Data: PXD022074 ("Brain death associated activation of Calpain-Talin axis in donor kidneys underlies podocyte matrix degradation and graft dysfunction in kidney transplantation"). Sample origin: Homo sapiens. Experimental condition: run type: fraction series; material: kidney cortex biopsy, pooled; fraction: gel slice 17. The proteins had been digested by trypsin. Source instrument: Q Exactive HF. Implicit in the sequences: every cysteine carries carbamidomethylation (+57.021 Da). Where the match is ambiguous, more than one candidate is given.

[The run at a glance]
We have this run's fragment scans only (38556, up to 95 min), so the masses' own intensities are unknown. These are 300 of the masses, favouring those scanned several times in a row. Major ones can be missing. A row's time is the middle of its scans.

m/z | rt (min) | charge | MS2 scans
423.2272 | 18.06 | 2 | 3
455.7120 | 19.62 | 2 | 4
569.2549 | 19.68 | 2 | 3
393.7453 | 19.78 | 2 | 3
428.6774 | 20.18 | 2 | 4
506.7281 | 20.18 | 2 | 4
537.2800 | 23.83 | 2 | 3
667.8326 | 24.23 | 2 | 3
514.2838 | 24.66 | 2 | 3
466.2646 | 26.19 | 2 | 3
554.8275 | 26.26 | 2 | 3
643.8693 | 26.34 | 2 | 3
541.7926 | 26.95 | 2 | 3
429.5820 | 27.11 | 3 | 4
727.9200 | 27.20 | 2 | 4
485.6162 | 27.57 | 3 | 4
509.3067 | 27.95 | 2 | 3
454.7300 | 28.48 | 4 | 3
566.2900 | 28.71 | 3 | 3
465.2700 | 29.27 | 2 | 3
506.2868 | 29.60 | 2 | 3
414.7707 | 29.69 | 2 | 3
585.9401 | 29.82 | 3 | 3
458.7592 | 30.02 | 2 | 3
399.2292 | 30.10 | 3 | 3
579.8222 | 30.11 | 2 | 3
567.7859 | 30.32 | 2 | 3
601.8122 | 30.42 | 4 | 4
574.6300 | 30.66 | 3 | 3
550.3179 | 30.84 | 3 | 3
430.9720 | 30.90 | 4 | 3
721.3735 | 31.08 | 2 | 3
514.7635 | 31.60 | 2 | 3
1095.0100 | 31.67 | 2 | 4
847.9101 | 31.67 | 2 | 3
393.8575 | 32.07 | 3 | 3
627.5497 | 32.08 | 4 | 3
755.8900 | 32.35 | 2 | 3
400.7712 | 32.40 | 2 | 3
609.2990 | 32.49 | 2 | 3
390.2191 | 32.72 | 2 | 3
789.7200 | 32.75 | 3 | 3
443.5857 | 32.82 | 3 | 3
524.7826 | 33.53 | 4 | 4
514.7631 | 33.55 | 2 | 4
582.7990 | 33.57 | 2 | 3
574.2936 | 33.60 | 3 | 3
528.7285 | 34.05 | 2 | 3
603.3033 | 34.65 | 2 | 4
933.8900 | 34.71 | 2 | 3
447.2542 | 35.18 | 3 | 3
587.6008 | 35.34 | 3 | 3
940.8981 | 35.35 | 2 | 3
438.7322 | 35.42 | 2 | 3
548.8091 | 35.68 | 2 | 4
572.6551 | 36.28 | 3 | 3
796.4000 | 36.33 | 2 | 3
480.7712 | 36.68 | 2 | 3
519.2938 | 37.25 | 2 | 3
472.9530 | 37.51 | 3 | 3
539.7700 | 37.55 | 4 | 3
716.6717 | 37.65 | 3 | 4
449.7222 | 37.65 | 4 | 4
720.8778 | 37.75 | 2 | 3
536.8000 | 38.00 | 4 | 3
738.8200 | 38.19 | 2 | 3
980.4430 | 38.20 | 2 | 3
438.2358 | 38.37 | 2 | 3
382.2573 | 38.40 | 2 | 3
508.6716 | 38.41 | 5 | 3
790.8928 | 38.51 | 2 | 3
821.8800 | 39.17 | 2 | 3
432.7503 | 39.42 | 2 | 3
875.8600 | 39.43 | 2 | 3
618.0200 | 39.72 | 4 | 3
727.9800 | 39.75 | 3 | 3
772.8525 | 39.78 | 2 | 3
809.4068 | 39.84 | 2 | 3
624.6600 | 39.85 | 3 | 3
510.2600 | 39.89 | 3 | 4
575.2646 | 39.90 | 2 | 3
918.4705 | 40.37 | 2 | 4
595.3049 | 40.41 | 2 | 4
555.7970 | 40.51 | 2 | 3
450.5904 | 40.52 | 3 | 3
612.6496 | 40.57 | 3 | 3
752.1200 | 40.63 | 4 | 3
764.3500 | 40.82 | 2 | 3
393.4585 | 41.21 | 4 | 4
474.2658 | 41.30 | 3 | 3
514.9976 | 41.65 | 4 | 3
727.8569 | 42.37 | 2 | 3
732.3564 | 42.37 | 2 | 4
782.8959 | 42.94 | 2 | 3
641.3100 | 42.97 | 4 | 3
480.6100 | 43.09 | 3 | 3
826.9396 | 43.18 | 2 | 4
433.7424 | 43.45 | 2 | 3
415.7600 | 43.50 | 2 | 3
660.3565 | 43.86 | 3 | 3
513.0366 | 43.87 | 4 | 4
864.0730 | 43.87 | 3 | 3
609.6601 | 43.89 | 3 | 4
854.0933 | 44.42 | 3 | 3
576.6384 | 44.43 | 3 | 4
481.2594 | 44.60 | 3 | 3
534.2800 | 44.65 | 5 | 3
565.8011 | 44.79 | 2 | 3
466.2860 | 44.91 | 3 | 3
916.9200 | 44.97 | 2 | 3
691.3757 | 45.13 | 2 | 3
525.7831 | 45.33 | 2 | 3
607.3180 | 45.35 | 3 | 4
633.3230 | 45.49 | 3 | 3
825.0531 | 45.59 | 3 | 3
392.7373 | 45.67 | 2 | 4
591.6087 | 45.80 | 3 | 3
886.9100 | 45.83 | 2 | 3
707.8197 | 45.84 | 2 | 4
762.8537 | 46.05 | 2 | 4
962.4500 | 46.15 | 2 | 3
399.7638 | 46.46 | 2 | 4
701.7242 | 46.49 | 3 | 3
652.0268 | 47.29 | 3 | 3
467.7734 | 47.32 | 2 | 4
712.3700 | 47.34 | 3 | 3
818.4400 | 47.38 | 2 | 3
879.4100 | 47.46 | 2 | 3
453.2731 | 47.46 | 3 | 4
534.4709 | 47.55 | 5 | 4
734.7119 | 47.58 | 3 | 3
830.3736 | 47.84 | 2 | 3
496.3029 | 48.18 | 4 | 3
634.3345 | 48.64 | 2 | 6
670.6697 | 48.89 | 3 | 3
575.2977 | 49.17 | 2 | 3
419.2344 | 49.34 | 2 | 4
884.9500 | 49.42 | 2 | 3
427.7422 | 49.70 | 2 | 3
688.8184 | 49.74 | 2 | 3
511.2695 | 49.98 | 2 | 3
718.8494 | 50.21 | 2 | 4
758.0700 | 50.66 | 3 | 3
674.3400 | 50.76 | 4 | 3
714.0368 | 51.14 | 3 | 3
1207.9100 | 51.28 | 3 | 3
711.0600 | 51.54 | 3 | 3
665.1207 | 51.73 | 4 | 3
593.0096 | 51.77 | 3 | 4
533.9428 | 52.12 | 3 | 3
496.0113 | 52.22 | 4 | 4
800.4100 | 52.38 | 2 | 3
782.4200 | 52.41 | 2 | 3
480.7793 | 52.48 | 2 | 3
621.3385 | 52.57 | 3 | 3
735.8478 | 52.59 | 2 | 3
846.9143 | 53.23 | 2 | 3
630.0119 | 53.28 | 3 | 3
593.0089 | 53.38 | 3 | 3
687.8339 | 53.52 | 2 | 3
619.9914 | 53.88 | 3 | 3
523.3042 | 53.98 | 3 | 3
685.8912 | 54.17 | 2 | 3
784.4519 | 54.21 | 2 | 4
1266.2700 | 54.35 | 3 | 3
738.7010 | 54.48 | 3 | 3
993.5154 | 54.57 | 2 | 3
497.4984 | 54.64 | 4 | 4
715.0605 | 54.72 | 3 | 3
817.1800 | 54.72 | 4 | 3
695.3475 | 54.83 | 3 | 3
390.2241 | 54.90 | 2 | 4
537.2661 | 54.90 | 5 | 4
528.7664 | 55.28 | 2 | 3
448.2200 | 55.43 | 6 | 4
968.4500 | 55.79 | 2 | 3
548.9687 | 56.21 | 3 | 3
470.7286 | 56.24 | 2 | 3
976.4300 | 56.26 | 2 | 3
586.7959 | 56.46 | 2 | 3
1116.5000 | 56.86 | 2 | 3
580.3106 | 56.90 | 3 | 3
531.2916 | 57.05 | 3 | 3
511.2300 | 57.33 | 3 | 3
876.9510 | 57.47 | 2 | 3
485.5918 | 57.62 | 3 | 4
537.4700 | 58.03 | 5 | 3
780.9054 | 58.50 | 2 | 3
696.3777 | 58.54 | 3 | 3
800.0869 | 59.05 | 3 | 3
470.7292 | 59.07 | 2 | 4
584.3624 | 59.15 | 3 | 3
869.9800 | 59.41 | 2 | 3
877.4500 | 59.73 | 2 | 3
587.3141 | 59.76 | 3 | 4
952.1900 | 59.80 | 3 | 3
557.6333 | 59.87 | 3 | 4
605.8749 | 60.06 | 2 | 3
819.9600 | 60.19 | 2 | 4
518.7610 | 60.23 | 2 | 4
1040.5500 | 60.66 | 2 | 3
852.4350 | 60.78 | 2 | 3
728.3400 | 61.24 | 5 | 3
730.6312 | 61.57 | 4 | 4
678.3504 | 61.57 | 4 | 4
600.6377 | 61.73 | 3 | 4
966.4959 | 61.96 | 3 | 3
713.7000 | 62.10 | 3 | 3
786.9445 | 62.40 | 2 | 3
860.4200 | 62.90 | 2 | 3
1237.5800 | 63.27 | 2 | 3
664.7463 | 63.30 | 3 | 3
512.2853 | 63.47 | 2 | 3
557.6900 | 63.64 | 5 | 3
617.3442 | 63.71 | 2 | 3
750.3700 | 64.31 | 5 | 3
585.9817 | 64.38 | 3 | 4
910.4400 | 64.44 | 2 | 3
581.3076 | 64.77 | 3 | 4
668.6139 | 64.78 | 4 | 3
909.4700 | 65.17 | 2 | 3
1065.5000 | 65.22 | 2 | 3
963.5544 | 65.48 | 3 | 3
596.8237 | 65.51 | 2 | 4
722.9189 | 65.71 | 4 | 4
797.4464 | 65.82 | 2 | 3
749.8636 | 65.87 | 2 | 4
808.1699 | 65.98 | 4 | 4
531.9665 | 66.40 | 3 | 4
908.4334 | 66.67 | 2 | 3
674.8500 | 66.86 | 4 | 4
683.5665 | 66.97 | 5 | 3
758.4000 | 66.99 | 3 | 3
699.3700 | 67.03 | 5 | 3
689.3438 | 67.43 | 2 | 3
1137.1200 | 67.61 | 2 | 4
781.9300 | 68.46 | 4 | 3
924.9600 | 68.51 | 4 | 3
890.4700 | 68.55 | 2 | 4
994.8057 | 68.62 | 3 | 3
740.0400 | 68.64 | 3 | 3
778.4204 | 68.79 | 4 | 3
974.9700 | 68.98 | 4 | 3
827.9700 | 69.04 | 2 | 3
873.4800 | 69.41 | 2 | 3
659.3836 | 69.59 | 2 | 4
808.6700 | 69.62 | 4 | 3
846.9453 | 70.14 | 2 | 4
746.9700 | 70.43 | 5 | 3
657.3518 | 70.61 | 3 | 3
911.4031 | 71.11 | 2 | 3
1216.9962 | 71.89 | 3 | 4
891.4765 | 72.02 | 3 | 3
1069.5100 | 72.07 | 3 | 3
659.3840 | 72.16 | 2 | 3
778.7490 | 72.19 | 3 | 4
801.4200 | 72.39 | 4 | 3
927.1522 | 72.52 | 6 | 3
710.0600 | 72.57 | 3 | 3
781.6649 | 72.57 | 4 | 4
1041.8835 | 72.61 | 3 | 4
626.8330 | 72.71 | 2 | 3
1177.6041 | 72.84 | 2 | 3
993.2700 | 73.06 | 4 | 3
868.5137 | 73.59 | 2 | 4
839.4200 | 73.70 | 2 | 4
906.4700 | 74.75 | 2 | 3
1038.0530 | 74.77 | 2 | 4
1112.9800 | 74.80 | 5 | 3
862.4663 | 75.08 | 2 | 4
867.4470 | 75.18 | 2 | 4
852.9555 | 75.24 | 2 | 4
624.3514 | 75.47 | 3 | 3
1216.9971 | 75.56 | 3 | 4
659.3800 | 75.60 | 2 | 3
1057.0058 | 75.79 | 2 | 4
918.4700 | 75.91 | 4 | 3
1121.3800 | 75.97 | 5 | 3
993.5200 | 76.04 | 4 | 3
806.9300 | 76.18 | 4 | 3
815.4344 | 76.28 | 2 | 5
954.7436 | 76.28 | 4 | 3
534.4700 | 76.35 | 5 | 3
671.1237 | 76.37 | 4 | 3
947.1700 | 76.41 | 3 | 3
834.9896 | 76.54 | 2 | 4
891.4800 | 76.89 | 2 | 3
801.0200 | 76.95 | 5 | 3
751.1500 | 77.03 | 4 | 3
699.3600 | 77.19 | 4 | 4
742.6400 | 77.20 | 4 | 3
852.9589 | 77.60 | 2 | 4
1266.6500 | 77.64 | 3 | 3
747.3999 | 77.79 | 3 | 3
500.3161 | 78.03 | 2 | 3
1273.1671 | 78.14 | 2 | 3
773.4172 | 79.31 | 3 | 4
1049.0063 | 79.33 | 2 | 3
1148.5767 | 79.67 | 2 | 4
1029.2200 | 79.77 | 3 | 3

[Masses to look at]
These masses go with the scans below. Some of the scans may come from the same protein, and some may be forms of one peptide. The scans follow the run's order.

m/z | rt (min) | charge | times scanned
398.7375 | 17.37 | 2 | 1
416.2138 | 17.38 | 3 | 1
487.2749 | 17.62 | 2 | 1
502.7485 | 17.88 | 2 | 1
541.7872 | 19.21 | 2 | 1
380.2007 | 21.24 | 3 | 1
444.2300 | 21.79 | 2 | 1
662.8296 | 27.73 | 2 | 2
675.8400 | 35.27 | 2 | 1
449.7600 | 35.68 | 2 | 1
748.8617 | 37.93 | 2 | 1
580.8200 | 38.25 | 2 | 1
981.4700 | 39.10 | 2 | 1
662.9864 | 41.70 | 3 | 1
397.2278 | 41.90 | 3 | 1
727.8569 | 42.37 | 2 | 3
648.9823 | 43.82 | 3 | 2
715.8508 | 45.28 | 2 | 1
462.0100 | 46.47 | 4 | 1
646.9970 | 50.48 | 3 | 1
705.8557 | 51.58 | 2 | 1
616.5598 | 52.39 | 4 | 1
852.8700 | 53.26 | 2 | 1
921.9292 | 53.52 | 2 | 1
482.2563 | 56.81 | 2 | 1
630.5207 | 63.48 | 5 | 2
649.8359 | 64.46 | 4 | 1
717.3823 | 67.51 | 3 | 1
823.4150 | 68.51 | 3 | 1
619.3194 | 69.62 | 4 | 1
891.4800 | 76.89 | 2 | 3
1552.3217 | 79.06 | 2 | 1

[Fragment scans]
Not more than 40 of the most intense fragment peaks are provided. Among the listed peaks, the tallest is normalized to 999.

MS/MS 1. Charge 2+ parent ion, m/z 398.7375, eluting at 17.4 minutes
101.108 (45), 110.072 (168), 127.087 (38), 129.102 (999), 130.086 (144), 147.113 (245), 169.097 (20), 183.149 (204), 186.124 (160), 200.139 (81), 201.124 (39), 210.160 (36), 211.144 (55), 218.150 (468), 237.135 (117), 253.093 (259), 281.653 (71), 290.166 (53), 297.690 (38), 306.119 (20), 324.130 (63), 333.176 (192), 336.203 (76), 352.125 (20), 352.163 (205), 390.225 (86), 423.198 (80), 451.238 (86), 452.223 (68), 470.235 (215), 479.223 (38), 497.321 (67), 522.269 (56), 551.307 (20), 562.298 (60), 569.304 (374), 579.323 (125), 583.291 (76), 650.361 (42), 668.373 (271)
Hits:
  KVVHDAK, probability 99%
Peak assignments:
m/z 101.108: a1
m/z 110.072: H immonium
m/z 129.102: y1-H2O
m/z 130.086: y1-NH3
m/z 147.113: y1
m/z 200.139: y2-H2O
m/z 201.124: y2-NH3
m/z 210.160: b2-H2O
m/z 211.144: b2-NH3
m/z 218.150: y2
m/z 237.135: internal VH
m/z 253.093: internal HD
m/z 281.653: b5-NH3(2+)
m/z 290.166: b5(2+)
m/z 324.130: internal HDA
m/z 333.176: y3
m/z 336.203: internal VVH
m/z 352.163: internal VHD
m/z 390.225: p-NH3(2+)
m/z 423.198: internal VHDA
m/z 452.223: y4-H2O
m/z 470.235: y4
m/z 562.298: b5-NH3
m/z 569.304: y5
m/z 579.323: b5
m/z 650.361: b6
m/z 668.373: y6

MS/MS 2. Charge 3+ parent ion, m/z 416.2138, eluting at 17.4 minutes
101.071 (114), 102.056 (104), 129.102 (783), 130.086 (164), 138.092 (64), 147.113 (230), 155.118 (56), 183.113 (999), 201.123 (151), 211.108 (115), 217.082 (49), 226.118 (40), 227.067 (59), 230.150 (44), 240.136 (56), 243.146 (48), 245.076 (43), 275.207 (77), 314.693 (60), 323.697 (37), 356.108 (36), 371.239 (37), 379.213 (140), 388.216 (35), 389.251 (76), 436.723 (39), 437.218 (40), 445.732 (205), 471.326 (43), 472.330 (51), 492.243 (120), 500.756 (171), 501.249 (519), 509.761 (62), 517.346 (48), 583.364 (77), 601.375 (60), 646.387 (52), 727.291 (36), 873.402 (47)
Hits:
  EVQDEEKNKK, probability 99%
Peak assignments:
m/z 101.071: Q immonium
m/z 102.056: a1
m/z 129.102: y1-H2O
m/z 130.086: y1-NH3
m/z 147.113: y1
m/z 201.123: a2
m/z 211.108: b2-H2O
m/z 217.082: internal DE-CO
m/z 227.067: internal DE-H2O
m/z 243.146: internal KN
m/z 245.076: internal DE
m/z 275.207: y2
m/z 314.693: y5-H2O(2+)
m/z 323.697: y5(2+)
m/z 371.239: y3-H2O
m/z 379.213: y6-H2O(2+)
m/z 388.216: y6(2+)
m/z 389.251: y3
m/z 436.723: y7-H2O(2+)
m/z 437.218: y7-NH3(2+)
m/z 445.732: y7(2+)
m/z 500.756: y8-H2O(2+)
m/z 501.249: y8-NH3(2+)
m/z 509.761: y8(2+)
m/z 517.346: y4
m/z 646.387: y5

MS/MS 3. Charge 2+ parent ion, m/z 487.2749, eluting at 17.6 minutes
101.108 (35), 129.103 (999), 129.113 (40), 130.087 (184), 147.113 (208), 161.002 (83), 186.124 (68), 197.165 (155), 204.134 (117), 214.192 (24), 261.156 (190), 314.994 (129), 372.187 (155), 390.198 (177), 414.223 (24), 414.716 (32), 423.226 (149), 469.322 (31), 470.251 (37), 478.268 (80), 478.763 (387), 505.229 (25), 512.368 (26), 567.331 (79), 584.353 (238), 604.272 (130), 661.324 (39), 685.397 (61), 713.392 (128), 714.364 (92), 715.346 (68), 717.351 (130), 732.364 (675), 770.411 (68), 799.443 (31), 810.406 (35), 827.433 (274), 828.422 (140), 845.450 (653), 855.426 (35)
Hits:
  KIARDEGGK, probability 99%
Peak assignments:
m/z 101.108: a1
m/z 129.103: y1-H2O
m/z 129.113: R immonium
m/z 130.087: y1-NH3
m/z 147.113: y1
m/z 186.124: y2-H2O
m/z 204.134: y2
m/z 214.192: a2
m/z 261.156: y3
m/z 372.187: y4-H2O
m/z 390.198: y4
m/z 414.223: b8(2+)
m/z 414.716: y8-NH3(2+)
m/z 423.226: y8(2+)
m/z 469.322: b4
m/z 478.268: p-H2O(2+)
m/z 478.763: p-NH3(2+)
m/z 505.229: y5
m/z 567.331: b5-NH3
m/z 584.353: b5
m/z 661.324: y6
m/z 685.397: a6
m/z 713.392: b6
m/z 714.364: y7-H2O
m/z 715.346: y7-NH3
m/z 732.364: y7
m/z 770.411: b7
m/z 799.443: a8
m/z 810.406: b8-NH3
m/z 827.433: b8
m/z 828.422: y8-NH3
m/z 845.450: y8

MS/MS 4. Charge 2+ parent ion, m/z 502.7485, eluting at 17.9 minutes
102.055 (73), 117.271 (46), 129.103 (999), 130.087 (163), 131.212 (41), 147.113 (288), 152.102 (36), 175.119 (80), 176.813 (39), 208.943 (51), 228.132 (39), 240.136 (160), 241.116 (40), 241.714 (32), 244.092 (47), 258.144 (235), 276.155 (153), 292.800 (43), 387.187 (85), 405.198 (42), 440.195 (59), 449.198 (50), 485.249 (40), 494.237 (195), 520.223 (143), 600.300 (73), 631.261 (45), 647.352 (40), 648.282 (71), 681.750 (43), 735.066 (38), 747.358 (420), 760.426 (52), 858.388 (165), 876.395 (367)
Hits:
  KEVQDEEK, probability 99%
Peak assignments:
m/z 102.055: E immonium
m/z 129.103: y1-H2O
m/z 130.087: y1-NH3
m/z 147.113: y1
m/z 240.136: b2-H2O
m/z 241.116: b2-NH3
m/z 244.092: internal QD
m/z 258.144: b2
m/z 276.155: y2
m/z 387.187: y3-H2O
m/z 405.198: y3
m/z 494.237: p-NH3(2+)
m/z 520.223: y4
m/z 600.300: b5
m/z 631.261: y5-NH3
m/z 648.282: y5
m/z 747.358: y6
m/z 858.388: b7
m/z 876.395: y7

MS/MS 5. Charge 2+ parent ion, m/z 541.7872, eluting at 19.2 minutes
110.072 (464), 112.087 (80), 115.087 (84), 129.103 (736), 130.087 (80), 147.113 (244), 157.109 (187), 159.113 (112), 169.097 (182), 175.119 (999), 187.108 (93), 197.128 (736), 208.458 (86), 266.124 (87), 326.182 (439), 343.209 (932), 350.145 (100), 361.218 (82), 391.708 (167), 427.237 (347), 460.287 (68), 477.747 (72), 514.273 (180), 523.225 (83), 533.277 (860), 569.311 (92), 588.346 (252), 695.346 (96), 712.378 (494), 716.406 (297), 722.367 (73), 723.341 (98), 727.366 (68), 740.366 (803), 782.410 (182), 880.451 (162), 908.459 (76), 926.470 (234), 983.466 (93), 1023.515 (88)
Hits:
  RGAAASPEPAR, probability 99%
Peak assignments:
m/z 112.087: R-NH3 immonium
m/z 157.109: y1-H2O
m/z 169.097: internal PA
m/z 175.119: y1
m/z 326.182: y3-NH3
m/z 343.209: y3
m/z 427.237: b5
m/z 514.273: b6
m/z 533.277: p-NH3(2+)
m/z 712.378: a8
m/z 723.341: b8-NH3
m/z 740.366: b8
m/z 908.459: b10
m/z 926.470: y10

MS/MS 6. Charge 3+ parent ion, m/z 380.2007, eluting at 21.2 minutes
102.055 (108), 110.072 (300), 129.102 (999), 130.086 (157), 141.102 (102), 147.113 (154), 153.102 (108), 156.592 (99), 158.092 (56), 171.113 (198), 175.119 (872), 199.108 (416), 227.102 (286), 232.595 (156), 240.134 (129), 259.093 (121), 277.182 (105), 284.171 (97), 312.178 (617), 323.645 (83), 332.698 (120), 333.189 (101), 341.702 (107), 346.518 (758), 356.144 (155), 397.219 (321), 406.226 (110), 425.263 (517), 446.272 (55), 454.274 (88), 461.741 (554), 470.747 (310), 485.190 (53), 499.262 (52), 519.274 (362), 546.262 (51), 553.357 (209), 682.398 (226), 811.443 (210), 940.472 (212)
Hits:
  TPEEEKLHR, probability 99%
Peak assignments:
m/z 102.055: E immonium
m/z 110.072: H immonium
m/z 156.592: y2(2+)
m/z 158.092: y1-NH3
m/z 171.113: a2
m/z 175.119: y1
m/z 199.108: b2
m/z 227.102: internal PE
m/z 259.093: internal EE
m/z 277.182: y4(2+)
m/z 312.178: y2
m/z 332.698: y5-H2O(2+)
m/z 333.189: y5-NH3(2+)
m/z 341.702: y5(2+)
m/z 346.518: y8(3+)
m/z 356.144: internal PEE
m/z 397.219: y6-H2O(2+)
m/z 406.226: y6(2+)
m/z 425.263: y3
m/z 461.741: y7-H2O(2+)
m/z 470.747: y7(2+)
m/z 485.190: internal PEEE
m/z 519.274: y8(2+)
m/z 553.357: y4
m/z 682.398: y5
m/z 811.443: y6

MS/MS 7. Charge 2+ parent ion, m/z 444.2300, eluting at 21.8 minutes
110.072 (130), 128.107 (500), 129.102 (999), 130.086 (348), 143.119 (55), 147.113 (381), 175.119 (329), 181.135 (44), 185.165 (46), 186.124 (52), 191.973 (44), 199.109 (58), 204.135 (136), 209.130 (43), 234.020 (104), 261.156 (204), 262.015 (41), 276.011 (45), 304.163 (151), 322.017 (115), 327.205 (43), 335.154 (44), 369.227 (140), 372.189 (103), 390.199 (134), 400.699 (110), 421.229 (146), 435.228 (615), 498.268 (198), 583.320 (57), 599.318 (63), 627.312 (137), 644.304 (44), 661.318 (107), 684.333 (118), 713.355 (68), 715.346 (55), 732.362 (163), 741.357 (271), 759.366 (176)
Against scan 3, this peptide measures about 86.09 Da lighter. Recurring here: that scan's y1, y2, y3, y4, y6 and y7. Shifted by that mass: scan 3's b5 to 498.268 (b4 here), b6 to 627.312 (b5 here), b7 to 684.333 (b6 here), b8 to 741.357 (b7 here).
Hits:
  [Acetyl]-IARDEGGK, probability 90%
Peak assignments:
m/z 128.107: a1
m/z 129.102: y1-H2O
m/z 130.086: y1-NH3
m/z 147.113: y1
m/z 186.124: y2-H2O
m/z 204.135: y2
m/z 209.130: b2-H2O
m/z 261.156: y3
m/z 372.189: y4-H2O
m/z 390.199: y4
m/z 435.228: p-H2O(2+)
m/z 498.268: b4
m/z 599.318: a5
m/z 627.312: b5
m/z 644.304: y6-NH3
m/z 661.318: y6
m/z 684.333: b6
m/z 713.355: a7
m/z 715.346: y7-NH3
m/z 732.362: y7
m/z 741.357: b7

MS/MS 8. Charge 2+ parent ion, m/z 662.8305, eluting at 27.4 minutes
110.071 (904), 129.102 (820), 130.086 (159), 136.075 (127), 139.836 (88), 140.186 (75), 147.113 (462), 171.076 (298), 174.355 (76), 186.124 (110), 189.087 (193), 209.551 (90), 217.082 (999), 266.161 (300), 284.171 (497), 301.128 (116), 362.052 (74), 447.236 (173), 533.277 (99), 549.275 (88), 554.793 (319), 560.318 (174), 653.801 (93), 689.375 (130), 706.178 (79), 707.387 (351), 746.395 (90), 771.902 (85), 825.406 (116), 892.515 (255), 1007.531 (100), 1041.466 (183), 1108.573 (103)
Hits:
  TDTDGKFLYHK, probability 99%
Peak assignments:
m/z 110.071: H immonium
m/z 129.102: y1-H2O
m/z 130.086: y1-NH3
m/z 136.075: Y immonium
m/z 147.113: y1
m/z 186.124: internal GK
m/z 189.087: a2
m/z 217.082: b2
m/z 266.161: y2-H2O
m/z 284.171: y2
m/z 301.128: b6-NH3(2+)
m/z 447.236: y3
m/z 554.793: y9(2+)
m/z 560.318: y4
m/z 707.387: y5
m/z 1007.531: y8
m/z 1108.573: y9

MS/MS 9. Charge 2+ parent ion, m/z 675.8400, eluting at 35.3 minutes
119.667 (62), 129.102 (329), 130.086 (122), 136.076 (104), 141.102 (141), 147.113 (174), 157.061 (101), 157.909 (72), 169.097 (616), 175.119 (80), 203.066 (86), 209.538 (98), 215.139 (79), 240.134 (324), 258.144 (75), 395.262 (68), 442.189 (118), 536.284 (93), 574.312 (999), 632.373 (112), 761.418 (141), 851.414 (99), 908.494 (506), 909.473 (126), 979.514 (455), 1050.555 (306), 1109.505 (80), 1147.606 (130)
Hits:
  SDPAAFESRLEK isolated at M+1, probability 99%
Peak assignments:
m/z 129.102: y1-H2O
m/z 130.086: y1-NH3
m/z 141.102: internal PA-CO
m/z 147.113: y1
m/z 169.097: internal PA
m/z 203.066: b2
m/z 240.134: internal PAA
m/z 258.144: y2-H2O
m/z 442.189: b5
m/z 574.312: y10(2+)
m/z 632.373: y5
m/z 761.418: y6
m/z 908.494: y7
m/z 979.514: y8
m/z 1050.555: y9
m/z 1147.606: y10

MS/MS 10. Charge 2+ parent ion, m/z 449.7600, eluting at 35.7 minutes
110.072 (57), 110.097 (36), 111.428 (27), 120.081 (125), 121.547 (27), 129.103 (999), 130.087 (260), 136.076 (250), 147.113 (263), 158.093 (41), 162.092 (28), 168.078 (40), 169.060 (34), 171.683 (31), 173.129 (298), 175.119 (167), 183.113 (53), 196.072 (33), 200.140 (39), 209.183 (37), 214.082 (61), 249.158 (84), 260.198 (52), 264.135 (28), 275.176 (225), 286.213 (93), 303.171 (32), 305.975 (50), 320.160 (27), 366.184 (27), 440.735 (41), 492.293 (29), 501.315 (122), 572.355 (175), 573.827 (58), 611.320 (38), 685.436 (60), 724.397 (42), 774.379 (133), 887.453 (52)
Hits:
  [Acetyl]-GNLANVIR, probability 85%
Peak assignments:
m/z 158.093: y1-NH3
m/z 175.119: y1
m/z 196.072: b2-H2O
m/z 214.082: b2
m/z 501.315: y4
m/z 572.355: y5
m/z 611.320: b6
m/z 685.436: y6
m/z 724.397: b7

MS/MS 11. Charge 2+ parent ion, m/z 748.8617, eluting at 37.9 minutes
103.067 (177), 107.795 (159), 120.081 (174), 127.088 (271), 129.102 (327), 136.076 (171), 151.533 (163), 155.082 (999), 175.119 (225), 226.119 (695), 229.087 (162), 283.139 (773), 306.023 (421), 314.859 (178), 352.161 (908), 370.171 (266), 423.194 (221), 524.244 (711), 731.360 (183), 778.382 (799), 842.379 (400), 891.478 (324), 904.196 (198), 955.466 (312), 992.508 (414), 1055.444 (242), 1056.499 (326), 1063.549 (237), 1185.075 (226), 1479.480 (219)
Hits:
  [Delta:H(2)C(2)]-AGAGSATLSM[Oxidation]AYAGAR, probability 90%
Peak assignments:
m/z 127.088: a2
m/z 136.076: Y immonium
m/z 155.082: b2
m/z 175.119: y1
m/z 226.119: b3
m/z 283.139: b4
m/z 352.161: b5-H2O
m/z 370.171: b5
m/z 423.194: b6-H2O
m/z 524.244: b7-H2O
m/z 778.382: y8-CH4SO
m/z 842.379: y8
m/z 955.466: y9
m/z 992.508: y10-CH4SO
m/z 1056.499: y10
m/z 1063.549: y11-CH4SO

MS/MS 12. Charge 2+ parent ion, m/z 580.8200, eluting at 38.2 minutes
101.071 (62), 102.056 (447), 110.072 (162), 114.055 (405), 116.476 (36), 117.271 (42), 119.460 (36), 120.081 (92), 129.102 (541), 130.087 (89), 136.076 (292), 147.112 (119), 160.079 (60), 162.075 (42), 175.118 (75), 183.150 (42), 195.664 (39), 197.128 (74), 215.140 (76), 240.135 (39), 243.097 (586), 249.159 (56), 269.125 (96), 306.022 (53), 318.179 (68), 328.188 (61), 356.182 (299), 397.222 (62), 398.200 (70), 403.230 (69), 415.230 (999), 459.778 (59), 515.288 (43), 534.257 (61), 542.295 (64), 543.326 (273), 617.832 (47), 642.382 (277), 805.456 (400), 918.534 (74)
Hits:
  [Acetyl]-AELYVKPGNK, probability 99%
Peak assignments:
m/z 102.056: E immonium
m/z 114.055: b1
m/z 129.102: y1-H2O
m/z 130.087: y1-NH3
m/z 136.076: Y immonium
m/z 147.112: y1
m/z 243.097: b2
m/z 269.125: internal PGN
m/z 318.179: y3
m/z 328.188: a3
m/z 356.182: b3
m/z 397.222: y4-H2O
m/z 398.200: y4-NH3
m/z 403.230: y7(2+)
m/z 415.230: y4
m/z 459.778: y8(2+)
m/z 515.288: y9-H2O(2+)
m/z 543.326: y5
m/z 642.382: y6
m/z 805.456: y7
m/z 918.534: y8

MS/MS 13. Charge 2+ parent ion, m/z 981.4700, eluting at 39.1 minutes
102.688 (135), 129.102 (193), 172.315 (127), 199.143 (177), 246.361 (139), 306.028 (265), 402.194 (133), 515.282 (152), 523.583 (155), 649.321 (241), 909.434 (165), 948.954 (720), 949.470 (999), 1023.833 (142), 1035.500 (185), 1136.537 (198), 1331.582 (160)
Hits:
  KGTDIM[Oxidation]YTGTLDCWRK isolated at M+1, probability 90%
Peak assignments:
m/z 129.102: y1-H2O
m/z 402.194: b4
m/z 515.282: b5
m/z 649.321: y4
m/z 1035.500: y8
m/z 1136.537: y9

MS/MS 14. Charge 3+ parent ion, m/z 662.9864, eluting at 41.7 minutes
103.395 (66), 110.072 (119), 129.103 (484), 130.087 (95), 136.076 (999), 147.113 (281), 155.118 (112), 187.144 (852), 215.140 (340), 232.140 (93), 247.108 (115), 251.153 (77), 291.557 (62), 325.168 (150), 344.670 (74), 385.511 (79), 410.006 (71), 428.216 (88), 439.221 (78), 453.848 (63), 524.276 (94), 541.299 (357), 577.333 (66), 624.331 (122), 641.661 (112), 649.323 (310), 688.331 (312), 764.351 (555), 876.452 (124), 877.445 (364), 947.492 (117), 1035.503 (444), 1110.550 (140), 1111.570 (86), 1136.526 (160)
Hits:
  [Delta:H(2)C(2)]-KGTDIM[Oxidation]YTGTLDCWRK, probability 85%
Peak assignments:
m/z 129.103: y1-H2O
m/z 130.087: y1-NH3
m/z 136.076: Y immonium
m/z 147.113: y1
m/z 155.118: b1
m/z 187.144: internal TL-CO
m/z 215.140: internal TL
m/z 325.168: y4(2+)
m/z 344.670: b6(2+)
m/z 428.216: b4
m/z 439.221: y6(2+)
m/z 524.276: b5-NH3
m/z 541.299: b5
m/z 624.331: b6-CH4SO
m/z 649.323: y4
m/z 688.331: b6
m/z 764.351: y5
m/z 1035.503: y8

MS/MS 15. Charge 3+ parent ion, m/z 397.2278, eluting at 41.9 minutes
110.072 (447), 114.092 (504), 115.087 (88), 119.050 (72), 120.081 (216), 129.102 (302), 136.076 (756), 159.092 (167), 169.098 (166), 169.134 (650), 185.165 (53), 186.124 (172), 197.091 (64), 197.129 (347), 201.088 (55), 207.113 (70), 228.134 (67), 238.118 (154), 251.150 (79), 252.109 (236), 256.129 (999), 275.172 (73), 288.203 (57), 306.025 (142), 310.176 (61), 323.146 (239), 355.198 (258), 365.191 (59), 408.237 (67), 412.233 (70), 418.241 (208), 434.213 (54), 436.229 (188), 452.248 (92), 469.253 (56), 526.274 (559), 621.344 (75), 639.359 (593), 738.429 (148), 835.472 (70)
Hits:
  [Acetyl]-VNVPVIGGHAGK, probability 85%
Peak assignments:
m/z 110.072: H immonium
m/z 114.092: a1
m/z 129.102: y1-H2O
m/z 169.134: internal VP-CO
m/z 186.124: y2-H2O
m/z 197.129: internal VP
m/z 228.134: a2
m/z 238.118: b2-H2O
m/z 252.109: internal GGH
m/z 256.129: b2
m/z 275.172: y3
m/z 323.146: internal GGHA
m/z 355.198: b3
m/z 365.191: internal IGGH
m/z 412.233: y4
m/z 418.241: y9(2+)
m/z 452.248: b4
m/z 469.253: y5
m/z 526.274: y6
m/z 639.359: y7
m/z 738.429: y8
m/z 835.472: y9

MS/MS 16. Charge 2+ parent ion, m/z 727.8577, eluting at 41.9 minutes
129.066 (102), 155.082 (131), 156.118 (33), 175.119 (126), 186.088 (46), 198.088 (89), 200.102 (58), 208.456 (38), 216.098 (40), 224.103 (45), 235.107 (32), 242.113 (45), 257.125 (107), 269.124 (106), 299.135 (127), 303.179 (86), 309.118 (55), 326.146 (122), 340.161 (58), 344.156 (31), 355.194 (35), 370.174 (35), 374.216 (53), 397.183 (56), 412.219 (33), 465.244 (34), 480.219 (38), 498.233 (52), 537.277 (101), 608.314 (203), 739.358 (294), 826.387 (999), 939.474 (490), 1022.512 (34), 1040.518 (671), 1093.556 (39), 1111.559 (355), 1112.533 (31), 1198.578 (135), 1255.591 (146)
Hits:
  AGAGSATLSMAYAGAR, probability 99%
Peak assignments:
m/z 129.066: b2
m/z 175.119: y1
m/z 186.088: internal GAG
m/z 198.088: internal AGS-H2O
m/z 200.102: b3
m/z 216.098: internal AGS
m/z 235.107: internal AY
m/z 257.125: b4
m/z 303.179: y3
m/z 326.146: b5-H2O
m/z 344.156: b5
m/z 374.216: y4
m/z 397.183: b6-H2O
m/z 498.233: b7-H2O
m/z 537.277: y5
m/z 608.314: y6
m/z 739.358: y7
m/z 826.387: y8
m/z 939.474: y9
m/z 1022.512: y10-H2O
m/z 1040.518: y10
m/z 1093.556: y11-H2O
m/z 1111.559: y11
m/z 1198.578: y12

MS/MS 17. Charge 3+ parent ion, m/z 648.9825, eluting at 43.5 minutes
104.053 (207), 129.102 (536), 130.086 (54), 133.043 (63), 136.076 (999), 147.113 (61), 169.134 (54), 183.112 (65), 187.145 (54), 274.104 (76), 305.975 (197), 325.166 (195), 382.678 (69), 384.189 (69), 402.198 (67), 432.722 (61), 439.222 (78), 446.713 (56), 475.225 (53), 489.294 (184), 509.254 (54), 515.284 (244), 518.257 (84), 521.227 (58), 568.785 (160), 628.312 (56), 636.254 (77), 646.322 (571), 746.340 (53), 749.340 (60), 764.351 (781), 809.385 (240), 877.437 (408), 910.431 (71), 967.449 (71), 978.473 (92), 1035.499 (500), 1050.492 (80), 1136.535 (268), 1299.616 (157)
Against scan 14, the neutral mass is about 42.01 Da lighter. Recurring here: scan 14's y1, y4(2+), y5, y6(2+) and y8. Shifted by that mass: scan 14's b6 to 646.322.
Hits:
  KGTDIMYTGTLDCWRK, probability 99%
Peak assignments:
m/z 104.053: M immonium
m/z 129.102: y1-H2O
m/z 130.086: y1-NH3
m/z 133.043: C(cam) immonium
m/z 136.076: Y immonium
m/z 147.113: y1
m/z 274.104: internal GTD
m/z 325.166: y4(2+)
m/z 382.678: y5(2+)
m/z 384.189: b4-H2O
m/z 402.198: b4
m/z 439.222: y6(2+)
m/z 446.713: b8-H2O(2+)
m/z 475.225: b9-H2O(2+)
m/z 489.294: y3
m/z 509.254: y8-H2O(2+)
m/z 515.284: b5
m/z 518.257: y8(2+)
m/z 568.785: y9(2+)
m/z 628.312: b6-H2O
m/z 646.322: b6
m/z 746.340: y5-H2O
m/z 764.351: y5
m/z 809.385: b7
m/z 877.437: y6
m/z 910.431: b8
m/z 967.449: b9
m/z 978.473: y7
m/z 1035.499: y8
m/z 1050.492: b10-H2O
m/z 1136.535: y9
m/z 1299.616: y10

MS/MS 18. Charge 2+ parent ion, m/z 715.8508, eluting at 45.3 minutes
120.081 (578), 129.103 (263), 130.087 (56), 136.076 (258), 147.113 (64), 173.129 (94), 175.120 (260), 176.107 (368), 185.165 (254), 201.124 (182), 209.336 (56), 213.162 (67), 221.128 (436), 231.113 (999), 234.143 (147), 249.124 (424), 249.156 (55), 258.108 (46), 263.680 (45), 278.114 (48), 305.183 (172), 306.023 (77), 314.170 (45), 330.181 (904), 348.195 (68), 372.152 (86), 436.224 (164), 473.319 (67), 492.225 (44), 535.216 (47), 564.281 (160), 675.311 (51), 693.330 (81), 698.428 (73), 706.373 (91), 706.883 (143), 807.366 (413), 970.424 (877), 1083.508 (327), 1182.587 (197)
Hits:
  FTVIYNEQMASK, probability 99%
Peak assignments:
m/z 120.081: F immonium
m/z 129.103: y1-H2O
m/z 130.087: y1-NH3
m/z 136.076: Y immonium
m/z 147.113: y1
m/z 173.129: internal TV-CO
m/z 185.165: internal VI-CO
m/z 201.124: internal TV
m/z 213.162: internal VI
m/z 221.128: a2
m/z 231.113: b2-H2O
m/z 234.143: y2
m/z 249.124: b2
m/z 258.108: internal EQ
m/z 278.114: internal YN
m/z 305.183: y3
m/z 330.181: b3-H2O
m/z 348.195: b3
m/z 372.152: internal NEQ
m/z 436.224: y4
m/z 535.216: internal YNEQ
m/z 564.281: y5
m/z 675.311: y6-H2O
m/z 693.330: y6
m/z 807.366: y7
m/z 970.424: y8
m/z 1083.508: y9
m/z 1182.587: y10

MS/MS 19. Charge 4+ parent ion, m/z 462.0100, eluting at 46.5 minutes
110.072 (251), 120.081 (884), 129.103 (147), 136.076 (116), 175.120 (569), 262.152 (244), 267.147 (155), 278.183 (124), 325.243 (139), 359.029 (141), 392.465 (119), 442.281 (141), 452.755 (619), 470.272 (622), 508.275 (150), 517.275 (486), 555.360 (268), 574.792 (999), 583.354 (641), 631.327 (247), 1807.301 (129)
Hits:
  LREALLDESRPLFER isolated at M+1, probability 90%
Peak assignments:
m/z 120.081: F immonium
m/z 175.120: y1
m/z 442.281: a4
m/z 452.755: y7(2+)
m/z 470.272: b4
m/z 508.275: y8-H2O(2+)
m/z 517.275: y8(2+)
m/z 555.360: a5
m/z 574.792: y9(2+)
m/z 583.354: b5
m/z 631.327: y10(2+)

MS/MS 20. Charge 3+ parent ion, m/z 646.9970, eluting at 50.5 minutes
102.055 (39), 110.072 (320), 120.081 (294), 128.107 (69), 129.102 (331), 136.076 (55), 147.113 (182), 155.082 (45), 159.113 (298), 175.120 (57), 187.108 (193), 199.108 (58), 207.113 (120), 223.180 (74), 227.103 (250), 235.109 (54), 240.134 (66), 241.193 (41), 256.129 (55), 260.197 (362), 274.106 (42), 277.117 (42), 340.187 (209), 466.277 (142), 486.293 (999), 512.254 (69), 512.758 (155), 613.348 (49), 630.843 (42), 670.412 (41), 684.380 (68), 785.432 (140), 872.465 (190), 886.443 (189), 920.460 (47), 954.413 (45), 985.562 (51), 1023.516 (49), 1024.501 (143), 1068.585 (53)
Hits:
  VSSFEEKM[Oxidation]ISDAIPELK, probability 99%
Peak assignments:
m/z 102.055: E immonium
m/z 120.081: F immonium
m/z 129.102: y1-H2O
m/z 147.113: y1
m/z 159.113: a2
m/z 187.108: b2
m/z 199.108: internal PE-CO
m/z 207.113: internal SF-CO
m/z 227.103: internal PE
m/z 235.109: internal SF
m/z 256.129: b3-H2O
m/z 260.197: y2
m/z 277.117: internal FE
m/z 340.187: internal IPE
m/z 486.293: y4
m/z 630.843: y11(2+)
m/z 670.412: y6
m/z 785.432: y7
m/z 872.465: y8
m/z 920.460: y16(2+)
m/z 954.413: b8
m/z 985.562: y9

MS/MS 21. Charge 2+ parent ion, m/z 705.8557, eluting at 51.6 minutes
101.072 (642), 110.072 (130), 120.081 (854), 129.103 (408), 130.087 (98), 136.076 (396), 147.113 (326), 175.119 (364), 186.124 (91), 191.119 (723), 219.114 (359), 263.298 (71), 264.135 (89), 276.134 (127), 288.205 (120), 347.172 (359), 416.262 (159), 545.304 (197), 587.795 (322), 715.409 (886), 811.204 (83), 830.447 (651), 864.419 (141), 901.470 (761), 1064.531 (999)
Hits:
  AFQYADGLEQLR, probability 99%
Peak assignments:
m/z 101.072: Q immonium
m/z 120.081: F immonium
m/z 136.076: Y immonium
m/z 175.119: y1
m/z 191.119: a2
m/z 219.114: b2
m/z 276.134: internal FQ
m/z 288.205: y2
m/z 347.172: b3
m/z 416.262: y3
m/z 545.304: y4
m/z 587.795: y10-H2O(2+)
m/z 715.409: y6
m/z 830.447: y7
m/z 901.470: y8
m/z 1064.531: y9

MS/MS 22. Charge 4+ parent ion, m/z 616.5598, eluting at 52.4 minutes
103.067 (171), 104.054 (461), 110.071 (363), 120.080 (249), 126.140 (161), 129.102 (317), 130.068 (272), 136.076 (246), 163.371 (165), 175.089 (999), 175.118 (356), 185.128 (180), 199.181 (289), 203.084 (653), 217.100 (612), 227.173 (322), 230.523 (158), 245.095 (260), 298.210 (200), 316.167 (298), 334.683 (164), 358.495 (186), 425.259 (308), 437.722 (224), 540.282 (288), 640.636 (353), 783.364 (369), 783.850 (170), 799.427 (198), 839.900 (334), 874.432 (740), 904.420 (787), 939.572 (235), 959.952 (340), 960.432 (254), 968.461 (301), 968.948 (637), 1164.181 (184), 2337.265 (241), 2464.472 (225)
Hits:
  MALLVQELSSHRWDAADDIHR, probability 90%
Peak assignments:
m/z 104.054: M immonium
m/z 110.071: H immonium
m/z 175.089: a2
m/z 175.118: y1
m/z 185.128: internal AL
m/z 199.181: internal LL-CO
m/z 203.084: b2
m/z 227.173: internal LL
m/z 298.210: internal ALL
m/z 316.167: b3
m/z 425.259: y3
m/z 540.282: y4
m/z 783.364: y13(2+)
m/z 839.900: y14(2+)
m/z 904.420: y15(2+)
m/z 959.952: y16-NH3(2+)
m/z 968.461: y16(2+)

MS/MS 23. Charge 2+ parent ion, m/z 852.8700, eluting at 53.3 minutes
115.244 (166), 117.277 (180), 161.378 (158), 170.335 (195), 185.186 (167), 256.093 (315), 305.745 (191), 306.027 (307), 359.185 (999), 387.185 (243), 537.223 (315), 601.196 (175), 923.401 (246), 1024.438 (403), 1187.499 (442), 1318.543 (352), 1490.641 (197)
Hits:
  GTDIMYTGTLDCW[Oxidation]R, probability 40%
Peak assignments:
m/z 256.093: b3-H2O
m/z 387.185: b4
m/z 537.223: y3
m/z 923.401: y7
m/z 1024.438: y8
m/z 1187.499: y9
m/z 1318.543: y10

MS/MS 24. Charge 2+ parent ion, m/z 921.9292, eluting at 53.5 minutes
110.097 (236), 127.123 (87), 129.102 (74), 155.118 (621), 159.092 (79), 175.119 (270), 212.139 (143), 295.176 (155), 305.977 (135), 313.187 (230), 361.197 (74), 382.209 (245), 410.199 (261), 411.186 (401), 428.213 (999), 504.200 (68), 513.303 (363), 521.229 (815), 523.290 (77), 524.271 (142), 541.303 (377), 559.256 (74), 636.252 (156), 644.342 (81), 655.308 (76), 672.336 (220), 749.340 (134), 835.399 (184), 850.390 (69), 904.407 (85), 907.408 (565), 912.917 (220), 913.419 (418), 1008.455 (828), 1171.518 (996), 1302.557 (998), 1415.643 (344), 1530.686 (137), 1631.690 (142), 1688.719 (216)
Compared with scan 14, this peptide measures about 144.09 Da lighter. Recurring here: that scan's b1, b4 and b5.
Hits:
  [Delta:H(2)C(2)]-KGTDIMYTGTLDCWR, probability 90%
Peak assignments:
m/z 127.123: a1
m/z 155.118: b1
m/z 159.092: W immonium
m/z 175.119: y1
m/z 212.139: b2
m/z 295.176: b3-H2O
m/z 313.187: b3
m/z 361.197: y2
m/z 410.199: b4-H2O
m/z 411.186: b4-NH3
m/z 428.213: b4
m/z 504.200: y3-NH3
m/z 513.303: a5
m/z 521.229: y3
m/z 523.290: b5-H2O
m/z 524.271: b5-NH3
m/z 541.303: b5
m/z 636.252: y4
m/z 644.342: a6
m/z 655.308: b6-NH3
m/z 672.336: b6
m/z 749.340: y5
m/z 835.399: b7
m/z 850.390: y6
m/z 907.408: y7
m/z 912.917: p-H2O(2+)
m/z 913.419: p-NH3(2+)
m/z 1008.455: y8
m/z 1171.518: y9
m/z 1302.557: y10
m/z 1415.643: y11

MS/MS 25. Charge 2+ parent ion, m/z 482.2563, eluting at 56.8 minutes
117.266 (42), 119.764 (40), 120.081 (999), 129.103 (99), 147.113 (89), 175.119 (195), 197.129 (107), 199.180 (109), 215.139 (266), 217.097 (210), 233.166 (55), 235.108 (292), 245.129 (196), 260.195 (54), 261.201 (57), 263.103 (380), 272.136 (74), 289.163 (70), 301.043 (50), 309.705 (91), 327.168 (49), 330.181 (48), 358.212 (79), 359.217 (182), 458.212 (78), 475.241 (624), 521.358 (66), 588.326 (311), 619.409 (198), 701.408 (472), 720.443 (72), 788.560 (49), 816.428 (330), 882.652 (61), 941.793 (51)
Hits:
  FDLIWNR, probability 99%
Peak assignments:
m/z 120.081: F immonium
m/z 175.119: y1
m/z 235.108: a2
m/z 263.103: b2
m/z 272.136: y2-NH3
m/z 289.163: y2
m/z 458.212: y3-NH3
m/z 475.241: y3
m/z 588.326: y4
m/z 701.408: y5
m/z 816.428: y6

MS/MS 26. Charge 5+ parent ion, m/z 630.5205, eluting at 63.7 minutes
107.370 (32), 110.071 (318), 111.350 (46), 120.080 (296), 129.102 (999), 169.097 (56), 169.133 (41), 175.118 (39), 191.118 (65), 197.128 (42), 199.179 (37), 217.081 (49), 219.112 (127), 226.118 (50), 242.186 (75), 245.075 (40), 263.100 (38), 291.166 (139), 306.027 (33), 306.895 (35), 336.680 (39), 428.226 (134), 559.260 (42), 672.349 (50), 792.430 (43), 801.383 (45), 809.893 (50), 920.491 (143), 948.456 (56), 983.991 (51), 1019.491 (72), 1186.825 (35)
Hits:
  IKVDEFVTHNLSFDEINKAFELMHSGK, probability 90%
Peak assignments:
m/z 110.071: H immonium
m/z 120.080: F immonium
m/z 129.102: y1-H2O
m/z 242.186: b2
m/z 291.166: y3
m/z 336.680: y6(2+)
m/z 428.226: y4
m/z 559.260: y5
m/z 672.349: y6
m/z 801.383: y7
m/z 809.893: y14(2+)
m/z 948.456: y8
m/z 1019.491: y9

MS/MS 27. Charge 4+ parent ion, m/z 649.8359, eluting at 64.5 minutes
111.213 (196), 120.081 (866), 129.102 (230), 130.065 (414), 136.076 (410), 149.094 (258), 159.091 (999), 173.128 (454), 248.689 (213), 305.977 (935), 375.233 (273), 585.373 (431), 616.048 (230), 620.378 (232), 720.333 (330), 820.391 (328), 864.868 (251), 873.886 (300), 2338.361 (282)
Hits:
  KKGWEVVESDLYAMNFNPIISR, probability 60%
Peak assignments:
m/z 120.081: F immonium
m/z 129.102: b2(2+)
m/z 136.076: Y immonium
m/z 159.091: W immonium
m/z 375.233: y3
m/z 585.373: y5

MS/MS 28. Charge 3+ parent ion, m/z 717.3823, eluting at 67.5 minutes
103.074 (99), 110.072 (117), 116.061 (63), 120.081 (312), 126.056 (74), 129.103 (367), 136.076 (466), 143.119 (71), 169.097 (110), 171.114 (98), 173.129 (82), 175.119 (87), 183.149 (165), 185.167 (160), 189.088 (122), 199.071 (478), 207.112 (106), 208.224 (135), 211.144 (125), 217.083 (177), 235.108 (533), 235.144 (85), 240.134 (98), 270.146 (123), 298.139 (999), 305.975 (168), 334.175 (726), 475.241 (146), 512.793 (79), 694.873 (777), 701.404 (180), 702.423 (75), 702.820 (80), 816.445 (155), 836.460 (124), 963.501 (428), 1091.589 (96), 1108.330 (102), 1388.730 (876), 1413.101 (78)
Compared with scan 25, the neutral mass is about 1186.63 Da heavier. Shared peaks include that scan's y1, y3, y5 and y6.
Hits:
  DTVYAVIPAEKFDLIWNR, probability 99%
Peak assignments:
m/z 120.081: F immonium
m/z 136.076: Y immonium
m/z 143.119: internal AV-CO
m/z 169.097: internal PA
m/z 171.114: internal AV
m/z 175.119: y1
m/z 183.149: internal IP-CO
m/z 189.088: a2
m/z 199.071: b2-H2O
m/z 207.112: internal YA-CO
m/z 211.144: internal IP
m/z 217.083: b2
m/z 235.108: internal YA
m/z 298.139: b3-H2O
m/z 334.175: internal VYA
m/z 475.241: y3
m/z 694.873: y11(2+)
m/z 701.404: y5
m/z 816.445: y6
m/z 836.460: y14(2+)
m/z 963.501: y7
m/z 1091.589: y8
m/z 1388.730: y11

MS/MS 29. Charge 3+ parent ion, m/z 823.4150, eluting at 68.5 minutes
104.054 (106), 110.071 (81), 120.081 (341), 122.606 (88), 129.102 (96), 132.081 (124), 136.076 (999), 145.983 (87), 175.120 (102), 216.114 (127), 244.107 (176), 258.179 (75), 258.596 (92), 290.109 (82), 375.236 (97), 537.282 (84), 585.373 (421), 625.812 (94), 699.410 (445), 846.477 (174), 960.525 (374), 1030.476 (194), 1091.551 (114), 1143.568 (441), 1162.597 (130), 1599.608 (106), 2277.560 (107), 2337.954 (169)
Hits:
  KGWEVVESDLYAMNFNPIISR, probability 99%
Peak assignments:
m/z 104.054: M immonium
m/z 120.081: F immonium
m/z 136.076: Y immonium
m/z 175.120: y1
m/z 216.114: internal GW-CO
m/z 244.107: internal GW
m/z 375.236: y3
m/z 537.282: y9-H2O(2+)
m/z 585.373: y5
m/z 699.410: y6
m/z 846.477: y7
m/z 960.525: y8
m/z 1030.476: b9
m/z 1091.551: y9
m/z 1143.568: b10
m/z 1162.597: y10

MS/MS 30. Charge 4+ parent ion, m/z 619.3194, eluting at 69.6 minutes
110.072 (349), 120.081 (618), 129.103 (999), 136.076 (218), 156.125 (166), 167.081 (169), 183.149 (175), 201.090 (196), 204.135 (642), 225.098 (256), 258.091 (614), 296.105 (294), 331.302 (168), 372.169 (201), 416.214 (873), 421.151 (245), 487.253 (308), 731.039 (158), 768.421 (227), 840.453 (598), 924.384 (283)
Hits:
  LPCYFENLLSHFLPQKAPDGK, probability 90%
Peak assignments:
m/z 110.072: H immonium
m/z 120.081: F immonium
m/z 129.103: y1-H2O
m/z 136.076: Y immonium
m/z 183.149: a2
m/z 204.135: y2
m/z 225.098: internal SH
m/z 258.091: internal PC
m/z 372.169: internal SHF
m/z 416.214: y4
m/z 421.151: internal PCY
m/z 487.253: y5
m/z 840.453: y8
m/z 924.384: b7

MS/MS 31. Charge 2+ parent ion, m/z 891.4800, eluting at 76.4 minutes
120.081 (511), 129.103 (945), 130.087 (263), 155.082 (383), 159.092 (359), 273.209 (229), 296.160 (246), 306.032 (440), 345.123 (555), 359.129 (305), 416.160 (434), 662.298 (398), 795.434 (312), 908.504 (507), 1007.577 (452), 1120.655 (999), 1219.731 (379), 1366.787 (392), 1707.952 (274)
Hits:
  [Delta:H(2)C(2)]-GM[Oxidation]GGAFVLVLYDEIKK, probability 20%
  [Delta:H(2)C(2)]-GM[Oxidation]GGAFVLVLYDELKK, probability 20%
Mass alone cannot separate the I and L versions.
Peak assignments for the leading candidate:
m/z 120.081: F immonium
m/z 129.103: y1-H2O
m/z 130.087: y1-NH3
m/z 345.123: b4
m/z 416.160: b5
m/z 662.298: b7
m/z 795.434: y6
m/z 908.504: y7
m/z 1007.577: y8
m/z 1120.655: y9
m/z 1219.731: y10
m/z 1366.787: y11

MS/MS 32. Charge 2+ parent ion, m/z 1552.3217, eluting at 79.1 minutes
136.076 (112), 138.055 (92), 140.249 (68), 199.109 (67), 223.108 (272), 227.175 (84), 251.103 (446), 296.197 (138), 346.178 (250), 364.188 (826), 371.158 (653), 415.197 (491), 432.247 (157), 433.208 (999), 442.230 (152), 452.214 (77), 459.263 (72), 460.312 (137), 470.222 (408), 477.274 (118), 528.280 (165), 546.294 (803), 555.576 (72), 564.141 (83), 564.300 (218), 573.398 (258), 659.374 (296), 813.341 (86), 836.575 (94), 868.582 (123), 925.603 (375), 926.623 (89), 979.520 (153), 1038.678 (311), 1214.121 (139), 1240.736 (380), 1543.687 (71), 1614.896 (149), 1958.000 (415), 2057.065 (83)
Hits:
  SYLLSLPTGDVPMDGMSVSDLGPVVLSLLK, probability 90%
Peak assignments:
m/z 136.076: Y immonium
m/z 223.108: a2
m/z 227.175: internal LL
m/z 251.103: b2
m/z 296.197: internal PVV
m/z 346.178: b3-H2O
m/z 364.188: b3
m/z 459.263: b4-H2O
m/z 460.312: y4
m/z 470.222: internal PTGDV
m/z 477.274: b4
m/z 546.294: b5-H2O
m/z 564.300: b5
m/z 573.398: y5
m/z 659.374: b6-H2O
m/z 868.582: y8
m/z 925.603: y9
m/z 979.520: y19(2+)
m/z 1038.678: y10
m/z 1214.121: y24(2+)
m/z 1240.736: y12
m/z 1614.896: y16
m/z 1958.000: y19
m/z 2057.065: y20

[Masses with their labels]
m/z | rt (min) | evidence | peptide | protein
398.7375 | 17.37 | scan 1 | KVVHDAK | NMRAL1
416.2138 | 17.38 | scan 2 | EVQDEEKNKK | NQO1
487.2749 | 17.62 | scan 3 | KIARDEGGK | SLC25A5
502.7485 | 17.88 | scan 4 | KEVQDEEK | NQO1
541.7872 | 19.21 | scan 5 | RGAAASPEPAR | MXRA7
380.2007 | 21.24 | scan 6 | TPEEEKLHR | LMAN2L
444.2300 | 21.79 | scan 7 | [Acetyl]-IARDEGGK | SLC25A5
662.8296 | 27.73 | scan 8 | TDTDGKFLYHK | AMBP
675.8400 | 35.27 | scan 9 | SDPAAFESRLEK isolated at M+1 | ATPAF1
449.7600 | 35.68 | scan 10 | [Acetyl]-GNLANVIR | SLC25A5 (or a close relative)
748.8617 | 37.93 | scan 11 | [Delta:H(2)C(2)]-AGAGSATLSM[Oxidation]AYAGAR | MDH2
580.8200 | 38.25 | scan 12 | [Acetyl]-AELYVKPGNK | SRA1
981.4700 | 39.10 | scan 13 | KGTDIM[Oxidation]YTGTLDCWRK isolated at M+1 | SLC25A5
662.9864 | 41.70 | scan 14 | [Delta:H(2)C(2)]-KGTDIM[Oxidation]YTGTLDCWRK | SLC25A5
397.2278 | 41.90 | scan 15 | [Acetyl]-VNVPVIGGHAGK | MDH2
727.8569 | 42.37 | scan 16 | AGAGSATLSMAYAGAR | MDH2
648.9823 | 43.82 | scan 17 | KGTDIMYTGTLDCWRK | SLC25A5
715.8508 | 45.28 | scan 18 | FTVIYNEQMASK | TMT1A
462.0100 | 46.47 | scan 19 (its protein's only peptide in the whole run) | LREALLDESRPLFER isolated at M+1 | DOHH (rests on one peptide)
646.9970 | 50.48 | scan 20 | VSSFEEKM[Oxidation]ISDAIPELK | MDH2
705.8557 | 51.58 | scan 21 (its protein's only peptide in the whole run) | AFQYADGLEQLR | DOHH (rests on one peptide)
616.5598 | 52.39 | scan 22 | MALLVQELSSHRWDAADDIHR | SRA1
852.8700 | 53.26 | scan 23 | GTDIMYTGTLDCW[Oxidation]R (only a guess) | SLC25A5, if the peptide is right
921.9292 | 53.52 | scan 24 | [Delta:H(2)C(2)]-KGTDIMYTGTLDCWR | SLC25A5
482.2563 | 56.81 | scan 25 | FDLIWNR | ATPAF1
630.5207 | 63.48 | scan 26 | IKVDEFVTHNLSFDEINKAFELMHSGK | ADH5
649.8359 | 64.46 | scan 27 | KKGWEVVESDLYAMNFNPIISR (uncertain) | NQO1, if the peptide is right
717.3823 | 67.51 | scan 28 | DTVYAVIPAEKFDLIWNR | ATPAF1
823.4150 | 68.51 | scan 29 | KGWEVVESDLYAMNFNPIISR | NQO1
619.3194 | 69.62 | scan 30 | LPCYFENLLSHFLPQKAPDGK | NMRAL1
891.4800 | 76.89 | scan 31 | [Delta:H(2)C(2)]-GM[Oxidation]GGAFVLVLYDEIKK (only a guess) | SLC25A5 (or a close relative), if the peptide is right
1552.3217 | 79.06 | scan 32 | SYLLSLPTGDVPMDGMSVSDLGPVVLSLLK | NMRAL1

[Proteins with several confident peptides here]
- Scans 1, 30 and 32: 3 peptides of NmrA-like family domain-containing protein 1 (NMRAL1, Q9HBL8). These scans cover residues 152-202 and 234-240 of its 299 residues.
- Scans 2, 4 and 29: 3 peptides of NAD(P)H dehydrogenase [quinone] 1 (NQO1, P15559). These scans cover residues 33-53 and 241-251 of its 274 residues. Scan 27 may belong here too.
- Scans 3, 7, 10, 13, 14, 17 and 24: 5 peptides of ADP/ATP translocase 2 (SLC25A5, P05141). These scans cover residues 73-80 and 245-268 of its 298 residues. 1 of the peptides could also come from a close relative. Scans 23 and 31 may belong here too.
- Scans 9, 25 and 28: 3 peptides of ATP synthase mitochondrial F1 complex assembly factor 1 (ATPAF1, Q5TC12). These scans cover residues 90-101 and 173-190 of its 328 residues.
- Scans 11, 15, 16 and 20: 3 peptides of Malate dehydrogenase, mitochondrial (MDH2, P40926). These scans cover residues 192-203, 242-257 and 308-324 of its 338 residues.
- Scans 12 and 22: 2 peptides of Steroid receptor RNA activator 1 (SRA1, Q9HD15). These scans cover residues 2-11 and 149-169 of its 224 residues.
- Scans 19 and 21: 2 peptides of Deoxyhypusine hydroxylase (DOHH, Q9BU89). These scans cover residues 161-175 and 287-298 of its 302 residues.